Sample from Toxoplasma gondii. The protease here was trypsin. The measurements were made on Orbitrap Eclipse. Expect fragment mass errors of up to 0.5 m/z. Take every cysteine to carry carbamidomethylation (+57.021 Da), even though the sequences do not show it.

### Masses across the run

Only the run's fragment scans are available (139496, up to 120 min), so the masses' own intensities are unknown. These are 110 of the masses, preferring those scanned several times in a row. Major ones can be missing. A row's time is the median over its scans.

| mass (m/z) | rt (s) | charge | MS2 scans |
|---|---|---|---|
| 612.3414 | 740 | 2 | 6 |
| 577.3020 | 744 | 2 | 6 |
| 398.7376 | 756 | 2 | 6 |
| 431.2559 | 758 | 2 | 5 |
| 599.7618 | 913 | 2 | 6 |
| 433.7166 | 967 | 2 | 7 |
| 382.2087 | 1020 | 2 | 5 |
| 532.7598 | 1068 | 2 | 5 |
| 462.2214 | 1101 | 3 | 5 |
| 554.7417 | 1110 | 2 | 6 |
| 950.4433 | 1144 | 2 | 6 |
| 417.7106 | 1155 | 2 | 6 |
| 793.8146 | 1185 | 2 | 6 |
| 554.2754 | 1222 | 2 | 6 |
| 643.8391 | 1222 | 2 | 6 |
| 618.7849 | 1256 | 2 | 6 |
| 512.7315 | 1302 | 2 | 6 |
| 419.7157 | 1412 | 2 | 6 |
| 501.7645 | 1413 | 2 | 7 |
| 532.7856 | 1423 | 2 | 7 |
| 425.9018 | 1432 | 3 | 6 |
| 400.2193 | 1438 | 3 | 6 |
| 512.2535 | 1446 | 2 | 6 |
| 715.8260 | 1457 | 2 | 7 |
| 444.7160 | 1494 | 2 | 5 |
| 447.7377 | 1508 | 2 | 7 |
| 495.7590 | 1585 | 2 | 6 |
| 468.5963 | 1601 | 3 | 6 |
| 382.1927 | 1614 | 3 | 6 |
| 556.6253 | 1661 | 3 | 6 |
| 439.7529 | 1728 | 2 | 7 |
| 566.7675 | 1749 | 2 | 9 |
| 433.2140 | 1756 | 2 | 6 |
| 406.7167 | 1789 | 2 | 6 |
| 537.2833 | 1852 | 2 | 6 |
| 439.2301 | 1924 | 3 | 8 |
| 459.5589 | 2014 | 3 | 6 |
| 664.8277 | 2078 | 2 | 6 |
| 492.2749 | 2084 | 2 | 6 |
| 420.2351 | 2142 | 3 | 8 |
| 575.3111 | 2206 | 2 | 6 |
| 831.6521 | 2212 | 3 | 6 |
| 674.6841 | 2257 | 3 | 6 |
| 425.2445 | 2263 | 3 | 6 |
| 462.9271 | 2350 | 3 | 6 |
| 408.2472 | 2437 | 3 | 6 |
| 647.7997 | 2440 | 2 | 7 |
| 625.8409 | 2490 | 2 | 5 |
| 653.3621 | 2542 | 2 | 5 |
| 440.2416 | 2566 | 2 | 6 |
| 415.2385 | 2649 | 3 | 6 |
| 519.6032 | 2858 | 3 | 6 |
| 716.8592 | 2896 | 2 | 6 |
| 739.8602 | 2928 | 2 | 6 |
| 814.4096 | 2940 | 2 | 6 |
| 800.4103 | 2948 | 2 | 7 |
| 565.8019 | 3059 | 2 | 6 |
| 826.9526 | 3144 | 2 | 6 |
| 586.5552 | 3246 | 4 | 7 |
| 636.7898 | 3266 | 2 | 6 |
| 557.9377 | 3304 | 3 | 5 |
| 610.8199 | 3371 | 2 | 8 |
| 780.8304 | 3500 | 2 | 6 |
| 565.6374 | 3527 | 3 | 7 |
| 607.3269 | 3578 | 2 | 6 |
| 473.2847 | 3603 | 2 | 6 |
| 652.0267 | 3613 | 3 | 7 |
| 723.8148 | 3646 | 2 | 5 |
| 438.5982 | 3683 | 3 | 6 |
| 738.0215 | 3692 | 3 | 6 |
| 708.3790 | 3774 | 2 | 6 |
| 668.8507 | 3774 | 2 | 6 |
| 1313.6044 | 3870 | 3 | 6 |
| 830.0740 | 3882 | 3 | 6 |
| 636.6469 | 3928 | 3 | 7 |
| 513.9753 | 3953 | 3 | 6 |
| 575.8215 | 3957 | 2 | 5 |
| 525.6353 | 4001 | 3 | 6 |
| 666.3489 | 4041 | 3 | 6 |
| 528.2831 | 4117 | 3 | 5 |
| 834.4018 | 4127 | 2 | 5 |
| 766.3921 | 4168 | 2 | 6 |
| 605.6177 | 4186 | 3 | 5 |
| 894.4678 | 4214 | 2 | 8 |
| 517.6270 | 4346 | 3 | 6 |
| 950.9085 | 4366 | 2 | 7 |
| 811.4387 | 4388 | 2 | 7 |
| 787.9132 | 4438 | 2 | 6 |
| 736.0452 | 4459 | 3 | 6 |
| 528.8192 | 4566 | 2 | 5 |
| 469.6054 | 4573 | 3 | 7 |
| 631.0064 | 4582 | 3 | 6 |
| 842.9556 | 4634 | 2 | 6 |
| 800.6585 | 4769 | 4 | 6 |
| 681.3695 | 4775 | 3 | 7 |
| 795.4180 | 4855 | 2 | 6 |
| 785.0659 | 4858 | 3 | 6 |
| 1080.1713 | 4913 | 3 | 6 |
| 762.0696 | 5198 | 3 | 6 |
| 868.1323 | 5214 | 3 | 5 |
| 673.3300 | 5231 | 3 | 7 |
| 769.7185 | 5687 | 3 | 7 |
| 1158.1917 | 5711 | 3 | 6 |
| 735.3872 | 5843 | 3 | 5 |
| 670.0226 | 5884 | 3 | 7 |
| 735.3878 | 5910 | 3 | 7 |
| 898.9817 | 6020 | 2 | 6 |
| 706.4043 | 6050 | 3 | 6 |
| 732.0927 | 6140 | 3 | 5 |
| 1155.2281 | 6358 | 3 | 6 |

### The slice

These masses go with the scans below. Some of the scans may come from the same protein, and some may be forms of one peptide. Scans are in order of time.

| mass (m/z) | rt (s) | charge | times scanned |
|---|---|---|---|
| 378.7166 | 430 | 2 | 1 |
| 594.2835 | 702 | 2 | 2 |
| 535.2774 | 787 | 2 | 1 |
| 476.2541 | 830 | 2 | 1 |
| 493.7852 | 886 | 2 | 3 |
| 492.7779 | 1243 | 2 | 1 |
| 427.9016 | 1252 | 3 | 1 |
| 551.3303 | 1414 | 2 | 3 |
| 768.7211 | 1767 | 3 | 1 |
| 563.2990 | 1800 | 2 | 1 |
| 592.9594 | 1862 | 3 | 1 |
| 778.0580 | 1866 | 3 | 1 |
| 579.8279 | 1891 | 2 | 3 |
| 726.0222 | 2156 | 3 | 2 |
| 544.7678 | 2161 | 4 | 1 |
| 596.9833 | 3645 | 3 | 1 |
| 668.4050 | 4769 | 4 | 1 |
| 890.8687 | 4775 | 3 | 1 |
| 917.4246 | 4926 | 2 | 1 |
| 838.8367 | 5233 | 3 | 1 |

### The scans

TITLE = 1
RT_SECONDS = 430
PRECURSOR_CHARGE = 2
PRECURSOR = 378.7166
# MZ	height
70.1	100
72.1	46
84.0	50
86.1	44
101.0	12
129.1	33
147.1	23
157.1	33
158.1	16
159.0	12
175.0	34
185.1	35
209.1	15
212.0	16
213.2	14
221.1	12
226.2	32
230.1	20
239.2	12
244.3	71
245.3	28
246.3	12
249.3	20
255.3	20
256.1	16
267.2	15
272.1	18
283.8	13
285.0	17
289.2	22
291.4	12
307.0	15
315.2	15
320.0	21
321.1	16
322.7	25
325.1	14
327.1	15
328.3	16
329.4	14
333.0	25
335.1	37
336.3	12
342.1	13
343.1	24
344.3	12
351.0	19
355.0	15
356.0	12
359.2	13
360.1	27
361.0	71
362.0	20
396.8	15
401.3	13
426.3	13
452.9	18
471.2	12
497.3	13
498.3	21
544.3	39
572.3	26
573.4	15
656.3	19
Fragment annotation: {"70.1": "imm(P)", "72.1": "imm(V)", "129.1": "y1-H2O", "147.1": "y1", "157.1": "a2", "185.1": "b2", "226.2": "y2-H2O", "244.3": "y2", "335.1": "y6++", "343.1": "y3", "471.2": "y4", "572.3": "y5"}
Sequences that fit:
1. SPTQVPK (95%)

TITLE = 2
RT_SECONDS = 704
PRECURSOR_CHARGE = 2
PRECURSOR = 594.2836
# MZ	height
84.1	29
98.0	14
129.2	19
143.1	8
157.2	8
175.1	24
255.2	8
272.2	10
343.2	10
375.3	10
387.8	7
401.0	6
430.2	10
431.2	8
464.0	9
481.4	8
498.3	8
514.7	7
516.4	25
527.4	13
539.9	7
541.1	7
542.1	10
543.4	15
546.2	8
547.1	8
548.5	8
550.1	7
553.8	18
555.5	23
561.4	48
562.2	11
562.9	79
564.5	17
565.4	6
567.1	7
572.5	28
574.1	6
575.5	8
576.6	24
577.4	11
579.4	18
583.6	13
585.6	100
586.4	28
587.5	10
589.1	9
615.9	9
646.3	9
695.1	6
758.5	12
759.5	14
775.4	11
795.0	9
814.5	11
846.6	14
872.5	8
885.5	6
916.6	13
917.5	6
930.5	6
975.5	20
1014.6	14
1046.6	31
Fragment annotation: {"157.2": "y1-H2O", "175.1": "y1", "255.2": "y2-NH3", "272.2": "y2", "343.2": "y3", "430.2": "b4", "543.4": "y5-NH3", "585.6": "precursor-H2O++", "758.5": "y7", "916.6": "b9", "917.5": "b9 isotope", "930.5": "y9"}
Sequences that fit:
1. TRGDTPGCAPR (99%)

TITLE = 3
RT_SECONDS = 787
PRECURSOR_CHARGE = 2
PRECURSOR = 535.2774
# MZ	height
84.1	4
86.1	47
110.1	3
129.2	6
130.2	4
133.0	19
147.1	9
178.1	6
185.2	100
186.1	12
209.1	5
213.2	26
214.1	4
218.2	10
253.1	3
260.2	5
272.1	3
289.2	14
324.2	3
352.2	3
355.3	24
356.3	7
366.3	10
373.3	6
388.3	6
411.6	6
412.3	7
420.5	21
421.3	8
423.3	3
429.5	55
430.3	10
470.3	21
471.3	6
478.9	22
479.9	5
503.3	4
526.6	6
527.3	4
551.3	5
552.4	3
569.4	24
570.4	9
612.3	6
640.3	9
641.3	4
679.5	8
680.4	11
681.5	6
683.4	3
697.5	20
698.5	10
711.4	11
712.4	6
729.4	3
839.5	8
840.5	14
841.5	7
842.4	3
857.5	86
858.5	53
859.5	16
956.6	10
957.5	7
Fragment annotation: {"110.1": "imm(H)", "129.2": "y1-H2O", "147.1": "y1", "185.2": "a2", "213.2": "b2", "218.2": "y2", "355.3": "y3 or b3-H2O", "373.3": "b3", "420.5": "y7-H2O++", "429.5": "y7++", "470.3": "y4", "471.3": "y4 isotope", "478.9": "y8++", "551.3": "y5-H2O", "569.4": "y5", "570.4": "y5 isotope", "679.5": "y6-H2O", "680.4": "y6-NH3", "681.5": "y6-NH3 isotope", "697.5": "y6", "698.5": "y6 isotope", "839.5": "y7-H2O", "840.5": "y7-NH3", "841.5": "y7-NH3 isotope", "857.5": "y7", "858.5": "y7 isotope", "956.6": "y8", "957.5": "y8 isotope"}
Sequences that fit:
1. LVCQVDHAK (99%)

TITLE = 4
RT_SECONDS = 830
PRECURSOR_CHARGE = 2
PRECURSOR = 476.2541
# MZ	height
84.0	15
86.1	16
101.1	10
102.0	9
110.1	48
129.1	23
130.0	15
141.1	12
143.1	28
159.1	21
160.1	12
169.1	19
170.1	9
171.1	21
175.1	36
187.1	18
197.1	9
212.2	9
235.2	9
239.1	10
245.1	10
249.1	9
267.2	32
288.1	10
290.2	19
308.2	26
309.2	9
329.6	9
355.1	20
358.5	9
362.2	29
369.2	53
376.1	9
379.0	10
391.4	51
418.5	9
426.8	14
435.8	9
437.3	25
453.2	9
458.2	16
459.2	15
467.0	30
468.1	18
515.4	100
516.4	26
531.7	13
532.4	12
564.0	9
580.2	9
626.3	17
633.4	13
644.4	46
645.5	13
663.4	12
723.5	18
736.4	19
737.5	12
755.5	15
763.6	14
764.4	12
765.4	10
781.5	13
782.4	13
Fragment annotation: {"86.1": "imm(L/I)", "110.1": "imm(H)", "171.1": "b2", "175.1": "y1", "245.1": "y2-NH3", "290.2": "b3-H2O", "308.2": "b3", "391.4": "y7++", "437.3": "b4", "515.4": "y5", "516.4": "y5 isotope", "626.3": "y6-H2O", "633.4": "b6", "644.4": "y6", "645.5": "y6 isotope", "781.5": "y7"}
Sequences that fit:
1. GLHEPVGSR (99%)

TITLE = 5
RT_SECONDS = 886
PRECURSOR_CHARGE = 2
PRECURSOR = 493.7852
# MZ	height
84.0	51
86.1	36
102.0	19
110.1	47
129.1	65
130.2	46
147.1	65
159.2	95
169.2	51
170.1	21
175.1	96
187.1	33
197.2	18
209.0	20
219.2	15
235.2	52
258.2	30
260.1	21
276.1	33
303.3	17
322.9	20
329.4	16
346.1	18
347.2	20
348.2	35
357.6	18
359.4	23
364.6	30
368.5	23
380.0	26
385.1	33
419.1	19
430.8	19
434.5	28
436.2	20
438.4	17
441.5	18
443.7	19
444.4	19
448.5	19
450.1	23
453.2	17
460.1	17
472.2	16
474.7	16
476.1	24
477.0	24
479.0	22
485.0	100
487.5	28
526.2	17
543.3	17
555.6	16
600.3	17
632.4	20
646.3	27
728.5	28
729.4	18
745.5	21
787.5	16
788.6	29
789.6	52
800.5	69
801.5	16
Fragment annotation: {"86.1": "imm(L/I)", "129.1": "y1-H2O", "147.1": "y1", "159.2": "a2", "169.2": "b2-H2O", "187.1": "b2", "276.1": "y2", "347.2": "y3", "444.4": "y4", "485.0": "precursor-H2O++", "526.2": "b5-NH3", "543.3": "b5", "600.3": "y5", "800.5": "y7", "801.5": "y7 isotope"}
Sequences that fit:
1. SVSLRPAEK (99%)

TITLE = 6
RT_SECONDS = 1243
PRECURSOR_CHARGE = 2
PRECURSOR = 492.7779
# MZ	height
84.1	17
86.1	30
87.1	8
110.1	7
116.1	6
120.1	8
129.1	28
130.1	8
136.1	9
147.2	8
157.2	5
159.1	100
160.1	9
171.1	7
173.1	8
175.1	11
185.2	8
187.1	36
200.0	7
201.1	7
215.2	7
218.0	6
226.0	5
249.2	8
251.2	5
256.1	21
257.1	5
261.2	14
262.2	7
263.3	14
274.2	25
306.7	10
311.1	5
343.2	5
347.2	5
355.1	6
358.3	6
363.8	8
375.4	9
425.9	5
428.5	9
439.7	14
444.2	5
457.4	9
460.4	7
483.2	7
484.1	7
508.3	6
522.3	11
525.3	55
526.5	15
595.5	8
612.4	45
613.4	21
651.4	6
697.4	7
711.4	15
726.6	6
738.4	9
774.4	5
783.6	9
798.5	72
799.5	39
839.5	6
Fragment annotation: {"157.2": "y1-H2O", "159.1": "a2", "175.1": "y1", "187.1": "b2", "256.1": "b3-H2O", "263.3": "y5++", "274.2": "b3 or y2", "306.7": "y6++", "355.1": "b4-H2O", "460.4": "b5", "508.3": "y5-NH3", "525.3": "y5", "526.5": "y5 isotope", "612.4": "y6", "613.4": "y6 isotope", "711.4": "y7 or b8", "798.5": "y8", "799.5": "y8 isotope"}
Sequences that fit:
1. SVSVSPGPVR (99%)

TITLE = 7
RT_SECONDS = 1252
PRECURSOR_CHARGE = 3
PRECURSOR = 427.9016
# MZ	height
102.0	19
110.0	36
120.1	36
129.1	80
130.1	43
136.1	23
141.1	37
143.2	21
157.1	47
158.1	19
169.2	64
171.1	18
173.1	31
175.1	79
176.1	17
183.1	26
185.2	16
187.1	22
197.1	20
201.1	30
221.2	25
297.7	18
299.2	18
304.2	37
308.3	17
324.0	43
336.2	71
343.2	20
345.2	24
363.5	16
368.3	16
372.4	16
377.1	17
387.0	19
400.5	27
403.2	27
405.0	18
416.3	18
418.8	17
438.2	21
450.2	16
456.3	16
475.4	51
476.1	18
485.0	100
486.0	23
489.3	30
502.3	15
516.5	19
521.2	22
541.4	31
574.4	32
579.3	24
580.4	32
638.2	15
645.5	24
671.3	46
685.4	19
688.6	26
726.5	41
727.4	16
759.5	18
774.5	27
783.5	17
Fragment annotation: {"157.1": "y1-H2O", "173.1": "a2", "175.1": "y1", "183.1": "b2-H2O", "201.1": "b2", "336.2": "y6++", "418.8": "b9-H2O++", "485.0": "y9++", "541.4": "y10++", "671.3": "y6"}
Sequences that fit:
1. VTLPAEGEGPRR (90%)

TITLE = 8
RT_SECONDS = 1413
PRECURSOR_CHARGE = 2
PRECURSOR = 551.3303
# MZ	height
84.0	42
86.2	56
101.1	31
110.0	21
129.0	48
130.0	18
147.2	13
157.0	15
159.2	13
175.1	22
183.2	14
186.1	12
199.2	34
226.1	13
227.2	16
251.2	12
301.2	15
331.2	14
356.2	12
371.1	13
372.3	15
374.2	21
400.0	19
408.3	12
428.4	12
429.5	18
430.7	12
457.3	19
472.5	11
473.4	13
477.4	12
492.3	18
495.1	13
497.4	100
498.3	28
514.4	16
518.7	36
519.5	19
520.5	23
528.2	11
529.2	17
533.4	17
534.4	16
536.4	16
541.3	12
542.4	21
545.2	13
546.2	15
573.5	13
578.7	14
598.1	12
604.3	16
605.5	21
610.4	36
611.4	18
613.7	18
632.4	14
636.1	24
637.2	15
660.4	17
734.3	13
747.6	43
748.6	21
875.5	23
Fragment annotation: {"110.0": "imm(H)", "175.1": "y1", "199.2": "a2", "227.2": "b2", "374.2": "y6++", "492.3": "b4", "497.4": "y4", "498.3": "y4 isotope", "542.4": "precursor-H2O++", "605.5": "b5", "610.4": "y5", "611.4": "y5 isotope", "747.6": "y6", "748.6": "y6 isotope", "875.5": "y7"}
Sequences that fit:
1. ILQHLPQPR (99%)

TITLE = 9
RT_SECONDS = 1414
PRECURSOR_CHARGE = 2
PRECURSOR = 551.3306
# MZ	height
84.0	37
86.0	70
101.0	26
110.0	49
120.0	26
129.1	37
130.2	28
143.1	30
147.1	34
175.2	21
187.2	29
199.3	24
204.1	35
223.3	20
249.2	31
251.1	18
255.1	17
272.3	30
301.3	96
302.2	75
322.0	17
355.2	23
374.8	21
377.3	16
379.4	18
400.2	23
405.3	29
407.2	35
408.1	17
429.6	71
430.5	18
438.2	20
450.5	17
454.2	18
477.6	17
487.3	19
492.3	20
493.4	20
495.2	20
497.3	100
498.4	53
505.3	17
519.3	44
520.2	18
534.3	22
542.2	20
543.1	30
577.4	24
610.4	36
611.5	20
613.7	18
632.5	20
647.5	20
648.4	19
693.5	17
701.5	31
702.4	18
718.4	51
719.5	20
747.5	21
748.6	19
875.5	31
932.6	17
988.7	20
The same precursor as scan 8 and at about the same time. Shared peaks include that scan's b4, y1, y4, y5, y6 and y7.
Fragment annotation: {"110.0": "imm(H)", "175.2": "y1", "199.3": "a2", "249.2": "y4++", "255.1": "y2-NH3", "272.3": "y2", "355.2": "b3", "400.2": "y3", "438.2": "y7++", "492.3": "b4", "497.3": "y4", "542.2": "precursor-H2O++", "610.4": "y5", "747.5": "y6", "875.5": "y7", "988.7": "y8"}
Sequences that fit:
1. ILQHLPQPR (99%)

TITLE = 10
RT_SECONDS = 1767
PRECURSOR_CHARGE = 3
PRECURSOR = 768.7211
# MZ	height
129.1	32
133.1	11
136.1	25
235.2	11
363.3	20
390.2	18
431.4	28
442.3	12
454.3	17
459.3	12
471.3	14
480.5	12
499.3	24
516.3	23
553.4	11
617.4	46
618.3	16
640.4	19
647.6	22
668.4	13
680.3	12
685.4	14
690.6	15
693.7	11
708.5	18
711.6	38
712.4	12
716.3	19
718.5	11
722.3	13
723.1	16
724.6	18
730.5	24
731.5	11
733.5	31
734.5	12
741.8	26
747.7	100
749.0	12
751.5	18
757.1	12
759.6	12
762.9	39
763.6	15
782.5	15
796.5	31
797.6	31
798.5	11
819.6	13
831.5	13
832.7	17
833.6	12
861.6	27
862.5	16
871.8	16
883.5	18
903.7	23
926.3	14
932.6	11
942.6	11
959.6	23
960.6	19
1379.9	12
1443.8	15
Fragment annotation: {"129.1": "b3++ or y1-H2O", "431.4": "b8++", "442.3": "y8++", "454.3": "y3", "499.3": "b5", "553.4": "y4", "640.4": "y5", "647.6": "b12++", "711.6": "b13++", "722.3": "y13++", "733.5": "b7", "734.5": "b7 isotope", "762.9": "precursor-H2O+++", "782.5": "y7", "861.6": "b8", "862.5": "b8 isotope", "883.5": "y8", "903.7": "y16++", "926.3": "b18++", "1443.8": "y13"}
Sequences that fit:
1. KGAELPHKPSFTQTAASVCM[Oxidation]K (99%)

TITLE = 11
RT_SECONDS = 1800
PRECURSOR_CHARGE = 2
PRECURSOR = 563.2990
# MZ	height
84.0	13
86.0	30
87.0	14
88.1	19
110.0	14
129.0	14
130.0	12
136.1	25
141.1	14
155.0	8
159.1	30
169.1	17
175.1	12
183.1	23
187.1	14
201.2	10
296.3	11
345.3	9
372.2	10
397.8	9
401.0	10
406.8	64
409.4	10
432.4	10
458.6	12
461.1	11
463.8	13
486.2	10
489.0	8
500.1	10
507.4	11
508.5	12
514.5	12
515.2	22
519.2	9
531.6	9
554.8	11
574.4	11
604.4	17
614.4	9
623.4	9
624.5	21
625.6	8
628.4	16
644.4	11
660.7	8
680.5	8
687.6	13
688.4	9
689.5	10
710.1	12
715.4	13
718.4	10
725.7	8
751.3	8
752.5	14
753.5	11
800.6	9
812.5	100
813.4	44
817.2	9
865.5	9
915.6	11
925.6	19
Relative to scan 7, the neutral mass is about 156.10 Da lighter. Shared peaks include scan 7's b2 and y1. Moved by the same mass, divided by the ion's charge: scan 7's y6 to 515.2 (y5 here), y9++ to 406.8 (y8++ here).
Fragment annotation: {"86.0": "imm(L/I)", "175.1": "y1", "183.1": "b2-H2O", "201.2": "b2", "296.3": "b3-H2O", "406.8": "y8++", "515.2": "y5", "644.4": "y6", "715.4": "y7", "812.5": "y8", "813.4": "y8 isotope", "925.6": "y9"}
Sequences that fit:
1. VTLPAEGEGPR (99%)

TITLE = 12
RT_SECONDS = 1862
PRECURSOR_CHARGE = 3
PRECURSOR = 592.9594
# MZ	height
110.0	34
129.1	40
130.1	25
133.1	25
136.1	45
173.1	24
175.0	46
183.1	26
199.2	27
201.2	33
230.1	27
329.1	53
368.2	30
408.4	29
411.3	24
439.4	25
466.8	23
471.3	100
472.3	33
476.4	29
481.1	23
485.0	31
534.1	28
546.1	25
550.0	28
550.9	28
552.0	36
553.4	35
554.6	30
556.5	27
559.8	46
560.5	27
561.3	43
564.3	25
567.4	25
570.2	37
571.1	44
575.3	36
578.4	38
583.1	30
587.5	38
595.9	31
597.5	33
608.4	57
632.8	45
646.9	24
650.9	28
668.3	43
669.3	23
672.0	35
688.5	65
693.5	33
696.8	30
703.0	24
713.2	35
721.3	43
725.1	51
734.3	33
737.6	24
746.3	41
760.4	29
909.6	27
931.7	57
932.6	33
Fragment annotation: {"110.0": "imm(H)", "133.1": "a1", "175.0": "y1", "230.1": "a2", "329.1": "b3", "368.2": "b4-H2O", "471.3": "y4", "608.4": "y5", "632.8": "y11++", "696.8": "y13++", "721.3": "y6", "725.1": "y14++", "760.4": "y15++", "931.7": "y8", "932.6": "y8 isotope"}
Sequences that fit:
1. CPAGGAATCPLLHPAQR (99%)

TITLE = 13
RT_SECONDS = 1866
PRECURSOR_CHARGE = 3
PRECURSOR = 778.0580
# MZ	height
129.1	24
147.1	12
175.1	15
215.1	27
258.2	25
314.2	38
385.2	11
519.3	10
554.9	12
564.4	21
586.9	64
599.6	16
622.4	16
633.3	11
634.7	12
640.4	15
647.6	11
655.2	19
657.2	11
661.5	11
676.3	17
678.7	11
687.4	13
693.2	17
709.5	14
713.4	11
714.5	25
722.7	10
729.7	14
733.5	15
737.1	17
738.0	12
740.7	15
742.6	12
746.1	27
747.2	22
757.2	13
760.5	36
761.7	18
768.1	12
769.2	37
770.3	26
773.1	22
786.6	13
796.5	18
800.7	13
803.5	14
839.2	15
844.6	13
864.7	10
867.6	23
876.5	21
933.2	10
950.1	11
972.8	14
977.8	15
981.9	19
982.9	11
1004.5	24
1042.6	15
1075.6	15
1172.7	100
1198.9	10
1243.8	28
Fragment annotation: {"129.1": "b2", "175.1": "y1", "258.2": "b3", "634.7": "y11++", "647.6": "b12++", "709.5": "y5", "733.5": "b7 or b14++", "769.2": "b15++", "796.5": "y6", "800.7": "y14++", "803.5": "b16-H2O++", "864.7": "y15++", "867.6": "y7", "933.2": "y16++ or b18-H2O++", "981.9": "y17++"}
Sequences that fit:
1. GAELPHKPSFTQTAASVCM[Oxidation]KR (95%)

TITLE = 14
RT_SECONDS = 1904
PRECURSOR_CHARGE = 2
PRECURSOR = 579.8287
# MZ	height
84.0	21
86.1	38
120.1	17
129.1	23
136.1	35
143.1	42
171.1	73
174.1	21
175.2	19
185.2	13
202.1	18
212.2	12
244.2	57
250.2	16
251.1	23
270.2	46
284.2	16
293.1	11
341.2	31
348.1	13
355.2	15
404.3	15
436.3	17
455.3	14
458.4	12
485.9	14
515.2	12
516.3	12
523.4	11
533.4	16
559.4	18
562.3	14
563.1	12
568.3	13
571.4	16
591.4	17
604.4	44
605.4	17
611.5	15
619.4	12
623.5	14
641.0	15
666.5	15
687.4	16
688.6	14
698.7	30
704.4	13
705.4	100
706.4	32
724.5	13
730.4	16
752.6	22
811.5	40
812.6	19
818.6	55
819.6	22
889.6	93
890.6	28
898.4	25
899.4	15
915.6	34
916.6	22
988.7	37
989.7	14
Fragment annotation: {"86.1": "imm(L/I)", "143.1": "a2", "171.1": "b2", "175.2": "y1", "270.2": "b3", "341.2": "b4", "404.3": "y3", "436.3": "b5-H2O or y8-H2O++", "533.4": "y4", "604.4": "y5", "605.4": "y5 isotope", "687.4": "y6-H2O", "705.4": "y6", "706.4": "y6 isotope", "818.6": "y7", "819.6": "y7 isotope", "889.6": "y8", "890.6": "y8 isotope", "988.7": "y9", "989.7": "y9 isotope"}
Sequences that fit:
1. AVVALTAETQR (99%)

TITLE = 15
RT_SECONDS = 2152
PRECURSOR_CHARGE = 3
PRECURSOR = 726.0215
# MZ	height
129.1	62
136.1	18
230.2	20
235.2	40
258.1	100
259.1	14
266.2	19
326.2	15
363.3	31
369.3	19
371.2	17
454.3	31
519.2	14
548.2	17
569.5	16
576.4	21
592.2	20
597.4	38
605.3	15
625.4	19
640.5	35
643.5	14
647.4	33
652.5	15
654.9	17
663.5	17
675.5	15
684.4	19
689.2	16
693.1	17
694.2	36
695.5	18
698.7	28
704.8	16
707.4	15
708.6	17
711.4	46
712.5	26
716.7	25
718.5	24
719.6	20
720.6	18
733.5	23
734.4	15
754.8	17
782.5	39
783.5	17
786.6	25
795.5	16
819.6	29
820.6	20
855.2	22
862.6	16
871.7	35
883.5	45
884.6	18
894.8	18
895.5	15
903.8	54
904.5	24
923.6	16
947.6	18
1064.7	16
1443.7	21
Against scan 10, the neutral mass is about 128.10 Da lighter. Shared peaks include scan 10's y3, y5, y7, y8, y13 and y16++. Shifted by that mass, divided by the ion's charge: scan 10's b5 to 371.2 (b4 here), b7 to 605.3 (b6 here), b13++ to 647.4 (b12++ here).
Fragment annotation: {"129.1": "b2", "230.2": "a3", "258.1": "b3", "371.2": "b4", "454.3": "y3", "605.3": "b6", "640.5": "y5", "647.4": "b12++", "707.4": "y19+++", "711.4": "y6", "712.5": "y6 isotope", "733.5": "b7 or b14++", "782.5": "y7", "783.5": "y7 isotope", "786.6": "y14++", "855.2": "y15++", "883.5": "y8", "884.6": "y8 isotope", "903.8": "y16++", "1064.7": "b10", "1443.7": "y13"}
Sequences that fit:
1. GAELPHKPSFTQTAASVCM[Oxidation]K (99%)

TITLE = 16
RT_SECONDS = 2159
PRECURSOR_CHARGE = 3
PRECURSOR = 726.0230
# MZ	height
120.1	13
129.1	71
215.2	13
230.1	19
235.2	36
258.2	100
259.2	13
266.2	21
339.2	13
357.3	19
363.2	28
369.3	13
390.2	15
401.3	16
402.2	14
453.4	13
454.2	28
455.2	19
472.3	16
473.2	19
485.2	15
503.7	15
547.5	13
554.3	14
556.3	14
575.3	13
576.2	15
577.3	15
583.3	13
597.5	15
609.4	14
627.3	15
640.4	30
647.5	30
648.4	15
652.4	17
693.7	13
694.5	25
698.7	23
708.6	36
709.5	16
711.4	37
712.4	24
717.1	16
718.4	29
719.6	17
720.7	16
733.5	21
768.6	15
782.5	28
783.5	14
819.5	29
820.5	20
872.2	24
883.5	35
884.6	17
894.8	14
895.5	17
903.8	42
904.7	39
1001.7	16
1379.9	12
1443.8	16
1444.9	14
Same precursor as scan 15 and at about the same time. The peaks in common include scan 15's b12++, y3, y5, y6, y7, y8, y13 and y16++.
Fragment annotation: {"120.1": "imm(F)", "129.1": "b2", "230.1": "a3", "258.2": "b3", "454.2": "y3", "577.3": "a6", "583.3": "b11++", "640.4": "y5", "647.5": "b12++", "711.4": "y6", "733.5": "b7", "782.5": "y7", "783.5": "y7 isotope", "883.5": "y8", "884.6": "y8 isotope", "903.8": "y16++", "1443.8": "y13", "1444.9": "y13 isotope"}
Sequences that fit:
1. GAELPHKPSFTQTAASVCM[Oxidation]K (99%)

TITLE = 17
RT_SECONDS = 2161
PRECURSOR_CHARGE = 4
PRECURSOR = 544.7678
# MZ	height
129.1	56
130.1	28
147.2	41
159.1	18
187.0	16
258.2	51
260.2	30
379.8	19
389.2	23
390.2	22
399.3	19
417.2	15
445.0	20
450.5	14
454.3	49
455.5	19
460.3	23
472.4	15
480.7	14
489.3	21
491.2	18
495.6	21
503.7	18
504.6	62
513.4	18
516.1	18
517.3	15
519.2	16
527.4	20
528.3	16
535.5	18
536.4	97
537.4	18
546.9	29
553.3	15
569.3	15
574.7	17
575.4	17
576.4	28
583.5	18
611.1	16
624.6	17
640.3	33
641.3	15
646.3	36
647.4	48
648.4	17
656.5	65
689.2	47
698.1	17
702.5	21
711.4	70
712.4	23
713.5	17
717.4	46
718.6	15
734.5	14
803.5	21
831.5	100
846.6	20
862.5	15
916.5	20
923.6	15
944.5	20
The same neutral mass as scan 15, at another charge and at about the same time. The peaks in common include scan 15's b2, b3, b12++, y3, y5 and y6.
Fragment annotation: {"129.1": "b2", "147.2": "y1", "258.2": "b3", "454.3": "y3", "455.5": "y3 isotope", "553.3": "y4", "583.5": "b11++", "640.3": "y5", "641.3": "y5 isotope", "647.4": "b12++", "698.1": "b13++", "711.4": "y6", "712.4": "y6 isotope", "803.5": "b16-H2O++"}
Sequences that fit:
1. GAELPHKPSFTQTAASVCM[Oxidation]K (99%)

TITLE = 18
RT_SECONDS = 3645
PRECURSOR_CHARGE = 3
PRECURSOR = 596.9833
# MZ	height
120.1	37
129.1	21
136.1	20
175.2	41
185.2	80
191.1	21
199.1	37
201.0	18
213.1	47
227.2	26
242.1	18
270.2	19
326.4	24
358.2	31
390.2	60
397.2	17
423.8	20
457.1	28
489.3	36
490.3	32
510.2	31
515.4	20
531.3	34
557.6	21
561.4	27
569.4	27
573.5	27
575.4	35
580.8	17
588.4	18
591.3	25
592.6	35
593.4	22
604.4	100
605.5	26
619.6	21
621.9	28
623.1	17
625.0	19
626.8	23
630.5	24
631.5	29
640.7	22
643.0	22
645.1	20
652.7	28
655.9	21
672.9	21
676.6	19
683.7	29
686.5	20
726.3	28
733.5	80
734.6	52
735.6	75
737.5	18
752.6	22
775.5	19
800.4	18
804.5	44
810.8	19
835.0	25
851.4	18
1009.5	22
Fragment annotation: {"175.2": "y1", "185.2": "a2", "213.1": "b2", "326.4": "b3", "390.2": "y3", "489.3": "y4", "510.2": "b5", "591.3": "precursor-H2O+++", "604.4": "y5", "605.5": "y5 isotope", "640.7": "y12++", "733.5": "y6", "804.5": "y7"}
Sequences that fit:
1. IVILAETGSTAEDVTNR (99%)

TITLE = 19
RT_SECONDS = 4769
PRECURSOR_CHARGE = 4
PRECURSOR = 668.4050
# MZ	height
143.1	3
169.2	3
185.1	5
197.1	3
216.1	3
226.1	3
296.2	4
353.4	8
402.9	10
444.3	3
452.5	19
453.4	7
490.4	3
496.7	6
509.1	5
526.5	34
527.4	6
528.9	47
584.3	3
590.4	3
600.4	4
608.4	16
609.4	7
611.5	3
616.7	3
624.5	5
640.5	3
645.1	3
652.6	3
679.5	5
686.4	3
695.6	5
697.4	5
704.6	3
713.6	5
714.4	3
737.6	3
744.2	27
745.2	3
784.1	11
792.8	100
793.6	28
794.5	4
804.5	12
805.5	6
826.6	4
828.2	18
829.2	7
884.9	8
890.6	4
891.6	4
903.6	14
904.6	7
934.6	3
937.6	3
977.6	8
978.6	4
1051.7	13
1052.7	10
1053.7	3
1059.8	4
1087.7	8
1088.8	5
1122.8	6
Fragment annotation: {"353.4": "b7++", "402.9": "b8++", "452.5": "b9++", "528.9": "y15+++", "608.4": "b6", "609.4": "b6 isotope", "695.6": "y13++", "744.2": "y14++", "792.8": "y15++", "804.5": "b8 or b17++", "828.2": "y16++", "903.6": "b9", "904.6": "b9 isotope", "1087.7": "b11", "1088.8": "b11 isotope"}
Sequences that fit:
1. RAPSPVPVVLAPPTGPAPQIAILRPR (90%)

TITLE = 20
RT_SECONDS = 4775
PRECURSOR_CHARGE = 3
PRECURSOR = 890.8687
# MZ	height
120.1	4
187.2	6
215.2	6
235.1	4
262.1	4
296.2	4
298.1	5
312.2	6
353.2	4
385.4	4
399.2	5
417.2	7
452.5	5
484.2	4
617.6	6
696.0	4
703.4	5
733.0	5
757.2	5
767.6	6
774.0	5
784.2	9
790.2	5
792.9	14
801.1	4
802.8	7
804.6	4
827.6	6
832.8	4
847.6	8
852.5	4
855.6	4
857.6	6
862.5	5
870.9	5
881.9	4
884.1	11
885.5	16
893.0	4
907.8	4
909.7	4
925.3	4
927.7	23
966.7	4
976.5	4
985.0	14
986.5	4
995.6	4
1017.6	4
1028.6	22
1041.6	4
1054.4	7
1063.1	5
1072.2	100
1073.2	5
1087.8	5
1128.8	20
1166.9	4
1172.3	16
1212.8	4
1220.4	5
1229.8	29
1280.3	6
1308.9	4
The same neutral mass as scan 19, in a different charge state and at about the same time. The peaks in common include scan 19's b7++, b11 and y15++.
Fragment annotation: {"353.2": "b7++", "792.9": "y15++", "966.7": "y8", "1087.8": "b11"}
Sequences that fit:
1. RAPSPVPVVLAPPTGPAPQIAILRPR (60%)

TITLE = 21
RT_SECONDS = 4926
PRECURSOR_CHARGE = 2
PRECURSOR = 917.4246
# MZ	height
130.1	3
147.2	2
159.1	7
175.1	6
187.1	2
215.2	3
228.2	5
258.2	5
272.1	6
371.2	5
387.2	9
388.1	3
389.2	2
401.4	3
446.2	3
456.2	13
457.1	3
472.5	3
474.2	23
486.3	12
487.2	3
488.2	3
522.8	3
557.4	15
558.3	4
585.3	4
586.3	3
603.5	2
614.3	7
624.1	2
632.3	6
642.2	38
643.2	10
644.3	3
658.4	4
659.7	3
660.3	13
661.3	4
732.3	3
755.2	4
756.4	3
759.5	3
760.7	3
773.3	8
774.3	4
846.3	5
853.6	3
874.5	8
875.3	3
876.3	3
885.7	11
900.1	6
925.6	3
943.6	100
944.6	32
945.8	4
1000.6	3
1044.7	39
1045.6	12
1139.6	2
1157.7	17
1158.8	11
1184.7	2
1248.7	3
Fragment annotation: {"159.1": "imm(W)", "175.1": "y1", "272.1": "b2-NH3", "387.2": "b3-NH3", "388.1": "b3-NH3 isotope", "472.5": "y9++", "474.2": "b4-NH3", "486.3": "y4", "487.2": "y4 isotope", "557.4": "y5", "558.3": "y5 isotope", "660.3": "b5-NH3", "661.3": "b5-NH3 isotope", "759.5": "y7", "773.3": "b6-NH3", "774.3": "b6-NH3 isotope", "874.5": "b7-NH3", "875.3": "b7-NH3 isotope", "925.6": "y9-H2O", "943.6": "y9", "944.6": "y9 isotope", "1044.7": "y10", "1045.6": "y10 isotope", "1139.6": "y11-H2O", "1157.7": "y11", "1158.8": "y11 isotope"}
Sequences that fit:
1. CQDSWLTPSSDAPTIR (98%)

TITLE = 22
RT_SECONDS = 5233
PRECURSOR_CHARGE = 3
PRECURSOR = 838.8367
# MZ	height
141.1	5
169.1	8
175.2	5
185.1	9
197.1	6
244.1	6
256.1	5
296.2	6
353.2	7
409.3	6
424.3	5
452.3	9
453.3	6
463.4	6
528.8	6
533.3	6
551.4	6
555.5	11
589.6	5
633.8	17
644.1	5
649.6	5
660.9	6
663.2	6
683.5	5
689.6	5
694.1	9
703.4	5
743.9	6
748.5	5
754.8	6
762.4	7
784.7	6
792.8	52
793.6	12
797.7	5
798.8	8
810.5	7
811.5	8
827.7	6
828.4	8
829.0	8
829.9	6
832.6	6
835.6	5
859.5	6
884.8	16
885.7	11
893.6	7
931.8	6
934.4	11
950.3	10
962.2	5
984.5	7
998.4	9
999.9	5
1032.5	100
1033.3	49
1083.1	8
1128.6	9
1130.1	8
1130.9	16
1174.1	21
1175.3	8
Relative to scan 19, this peptide measures about 156.10 Da lighter. Recurring here: that scan's y14++ and y15++. Moved by the same mass: scan 19's b6 to 452.3 (b5 here).
Fragment annotation: {"141.1": "a2", "169.1": "b2", "175.2": "y1", "256.1": "b3", "353.2": "b4", "452.3": "b5", "633.8": "b14-H2O++ or b14-NH3++", "743.9": "y14++", "792.8": "y15++", "884.8": "y17++", "934.4": "y18++", "1032.5": "y20++", "1130.1": "y22++", "1174.1": "y23++"}
Sequences that fit:
1. APSPVPVVLAPPTGPAPQIAILRPR (90%)

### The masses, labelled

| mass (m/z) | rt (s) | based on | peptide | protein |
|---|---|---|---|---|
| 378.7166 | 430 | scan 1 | SPTQVPK | C3H1-type domain-containing protein (S8G6X4) |
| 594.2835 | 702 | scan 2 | TRGDTPGCAPR | C3H1-type domain-containing protein (S8G6X4) |
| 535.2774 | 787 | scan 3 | LVCQVDHAK | SPM2 |
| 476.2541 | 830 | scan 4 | GLHEPVGSR | C3H1-type domain-containing protein (S8G6X4) |
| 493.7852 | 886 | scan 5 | SVSLRPAEK | C3H1-type domain-containing protein (S8G6X4) |
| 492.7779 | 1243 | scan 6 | SVSVSPGPVR | C3H1-type domain-containing protein (S8G6X4) |
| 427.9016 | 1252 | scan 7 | VTLPAEGEGPRR | C3H1-type domain-containing protein (S8G6X4) |
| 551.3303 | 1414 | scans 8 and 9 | ILQHLPQPR | SPM2 |
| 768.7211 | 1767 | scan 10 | KGAELPHKPSFTQTAASVCM[Oxidation]K | SPM2 |
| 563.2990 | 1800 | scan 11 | VTLPAEGEGPR | C3H1-type domain-containing protein (S8G6X4) |
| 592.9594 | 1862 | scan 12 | CPAGGAATCPLLHPAQR | C3H1-type domain-containing protein (S8G6X4) |
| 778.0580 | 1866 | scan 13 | GAELPHKPSFTQTAASVCM[Oxidation]KR | SPM2 |
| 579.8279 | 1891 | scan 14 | AVVALTAETQR | C3H1-type domain-containing protein (S8G6X4) |
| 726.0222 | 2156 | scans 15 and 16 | GAELPHKPSFTQTAASVCM[Oxidation]K | SPM2 |
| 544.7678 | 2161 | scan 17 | GAELPHKPSFTQTAASVCM[Oxidation]K | SPM2 |
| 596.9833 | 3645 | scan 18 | IVILAETGSTAEDVTNR | C3H1-type domain-containing protein (S8G6X4) |
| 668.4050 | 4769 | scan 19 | RAPSPVPVVLAPPTGPAPQIAILRPR | C3H1-type domain-containing protein (S8G6X4) |
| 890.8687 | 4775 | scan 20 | RAPSPVPVVLAPPTGPAPQIAILRPR (uncertain) | C3H1-type domain-containing protein (S8G6X4), if the peptide is right |
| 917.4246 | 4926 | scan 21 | CQDSWLTPSSDAPTIR | SPM2 |
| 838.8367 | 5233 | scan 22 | APSPVPVVLAPPTGPAPQIAILRPR | C3H1-type domain-containing protein (S8G6X4) |

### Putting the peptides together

- Scans 1, 2, 4, 5, 6, 7, 11, 12, 14, 18, 19 and 22: 12 peptides of C3H1-type domain-containing protein (TGME49_306400, S8G6X4). These scans cover residues 29-39, 123-131, 458-464, 529-540, 550-560, 749-765, 943-952, 1058-1066, 1107-1132 and 1204-1220 of its 1393 residues. Scan 20 may belong here too.
- Scans 3, 8, 9, 10, 13, 15, 16, 17 and 21: 6 peptides of Microtubule associated protein SPM2 (SPM2, S8GR18). These scans cover residues 270-291, 296-311, 332-340 and 345-353 of its 357 residues.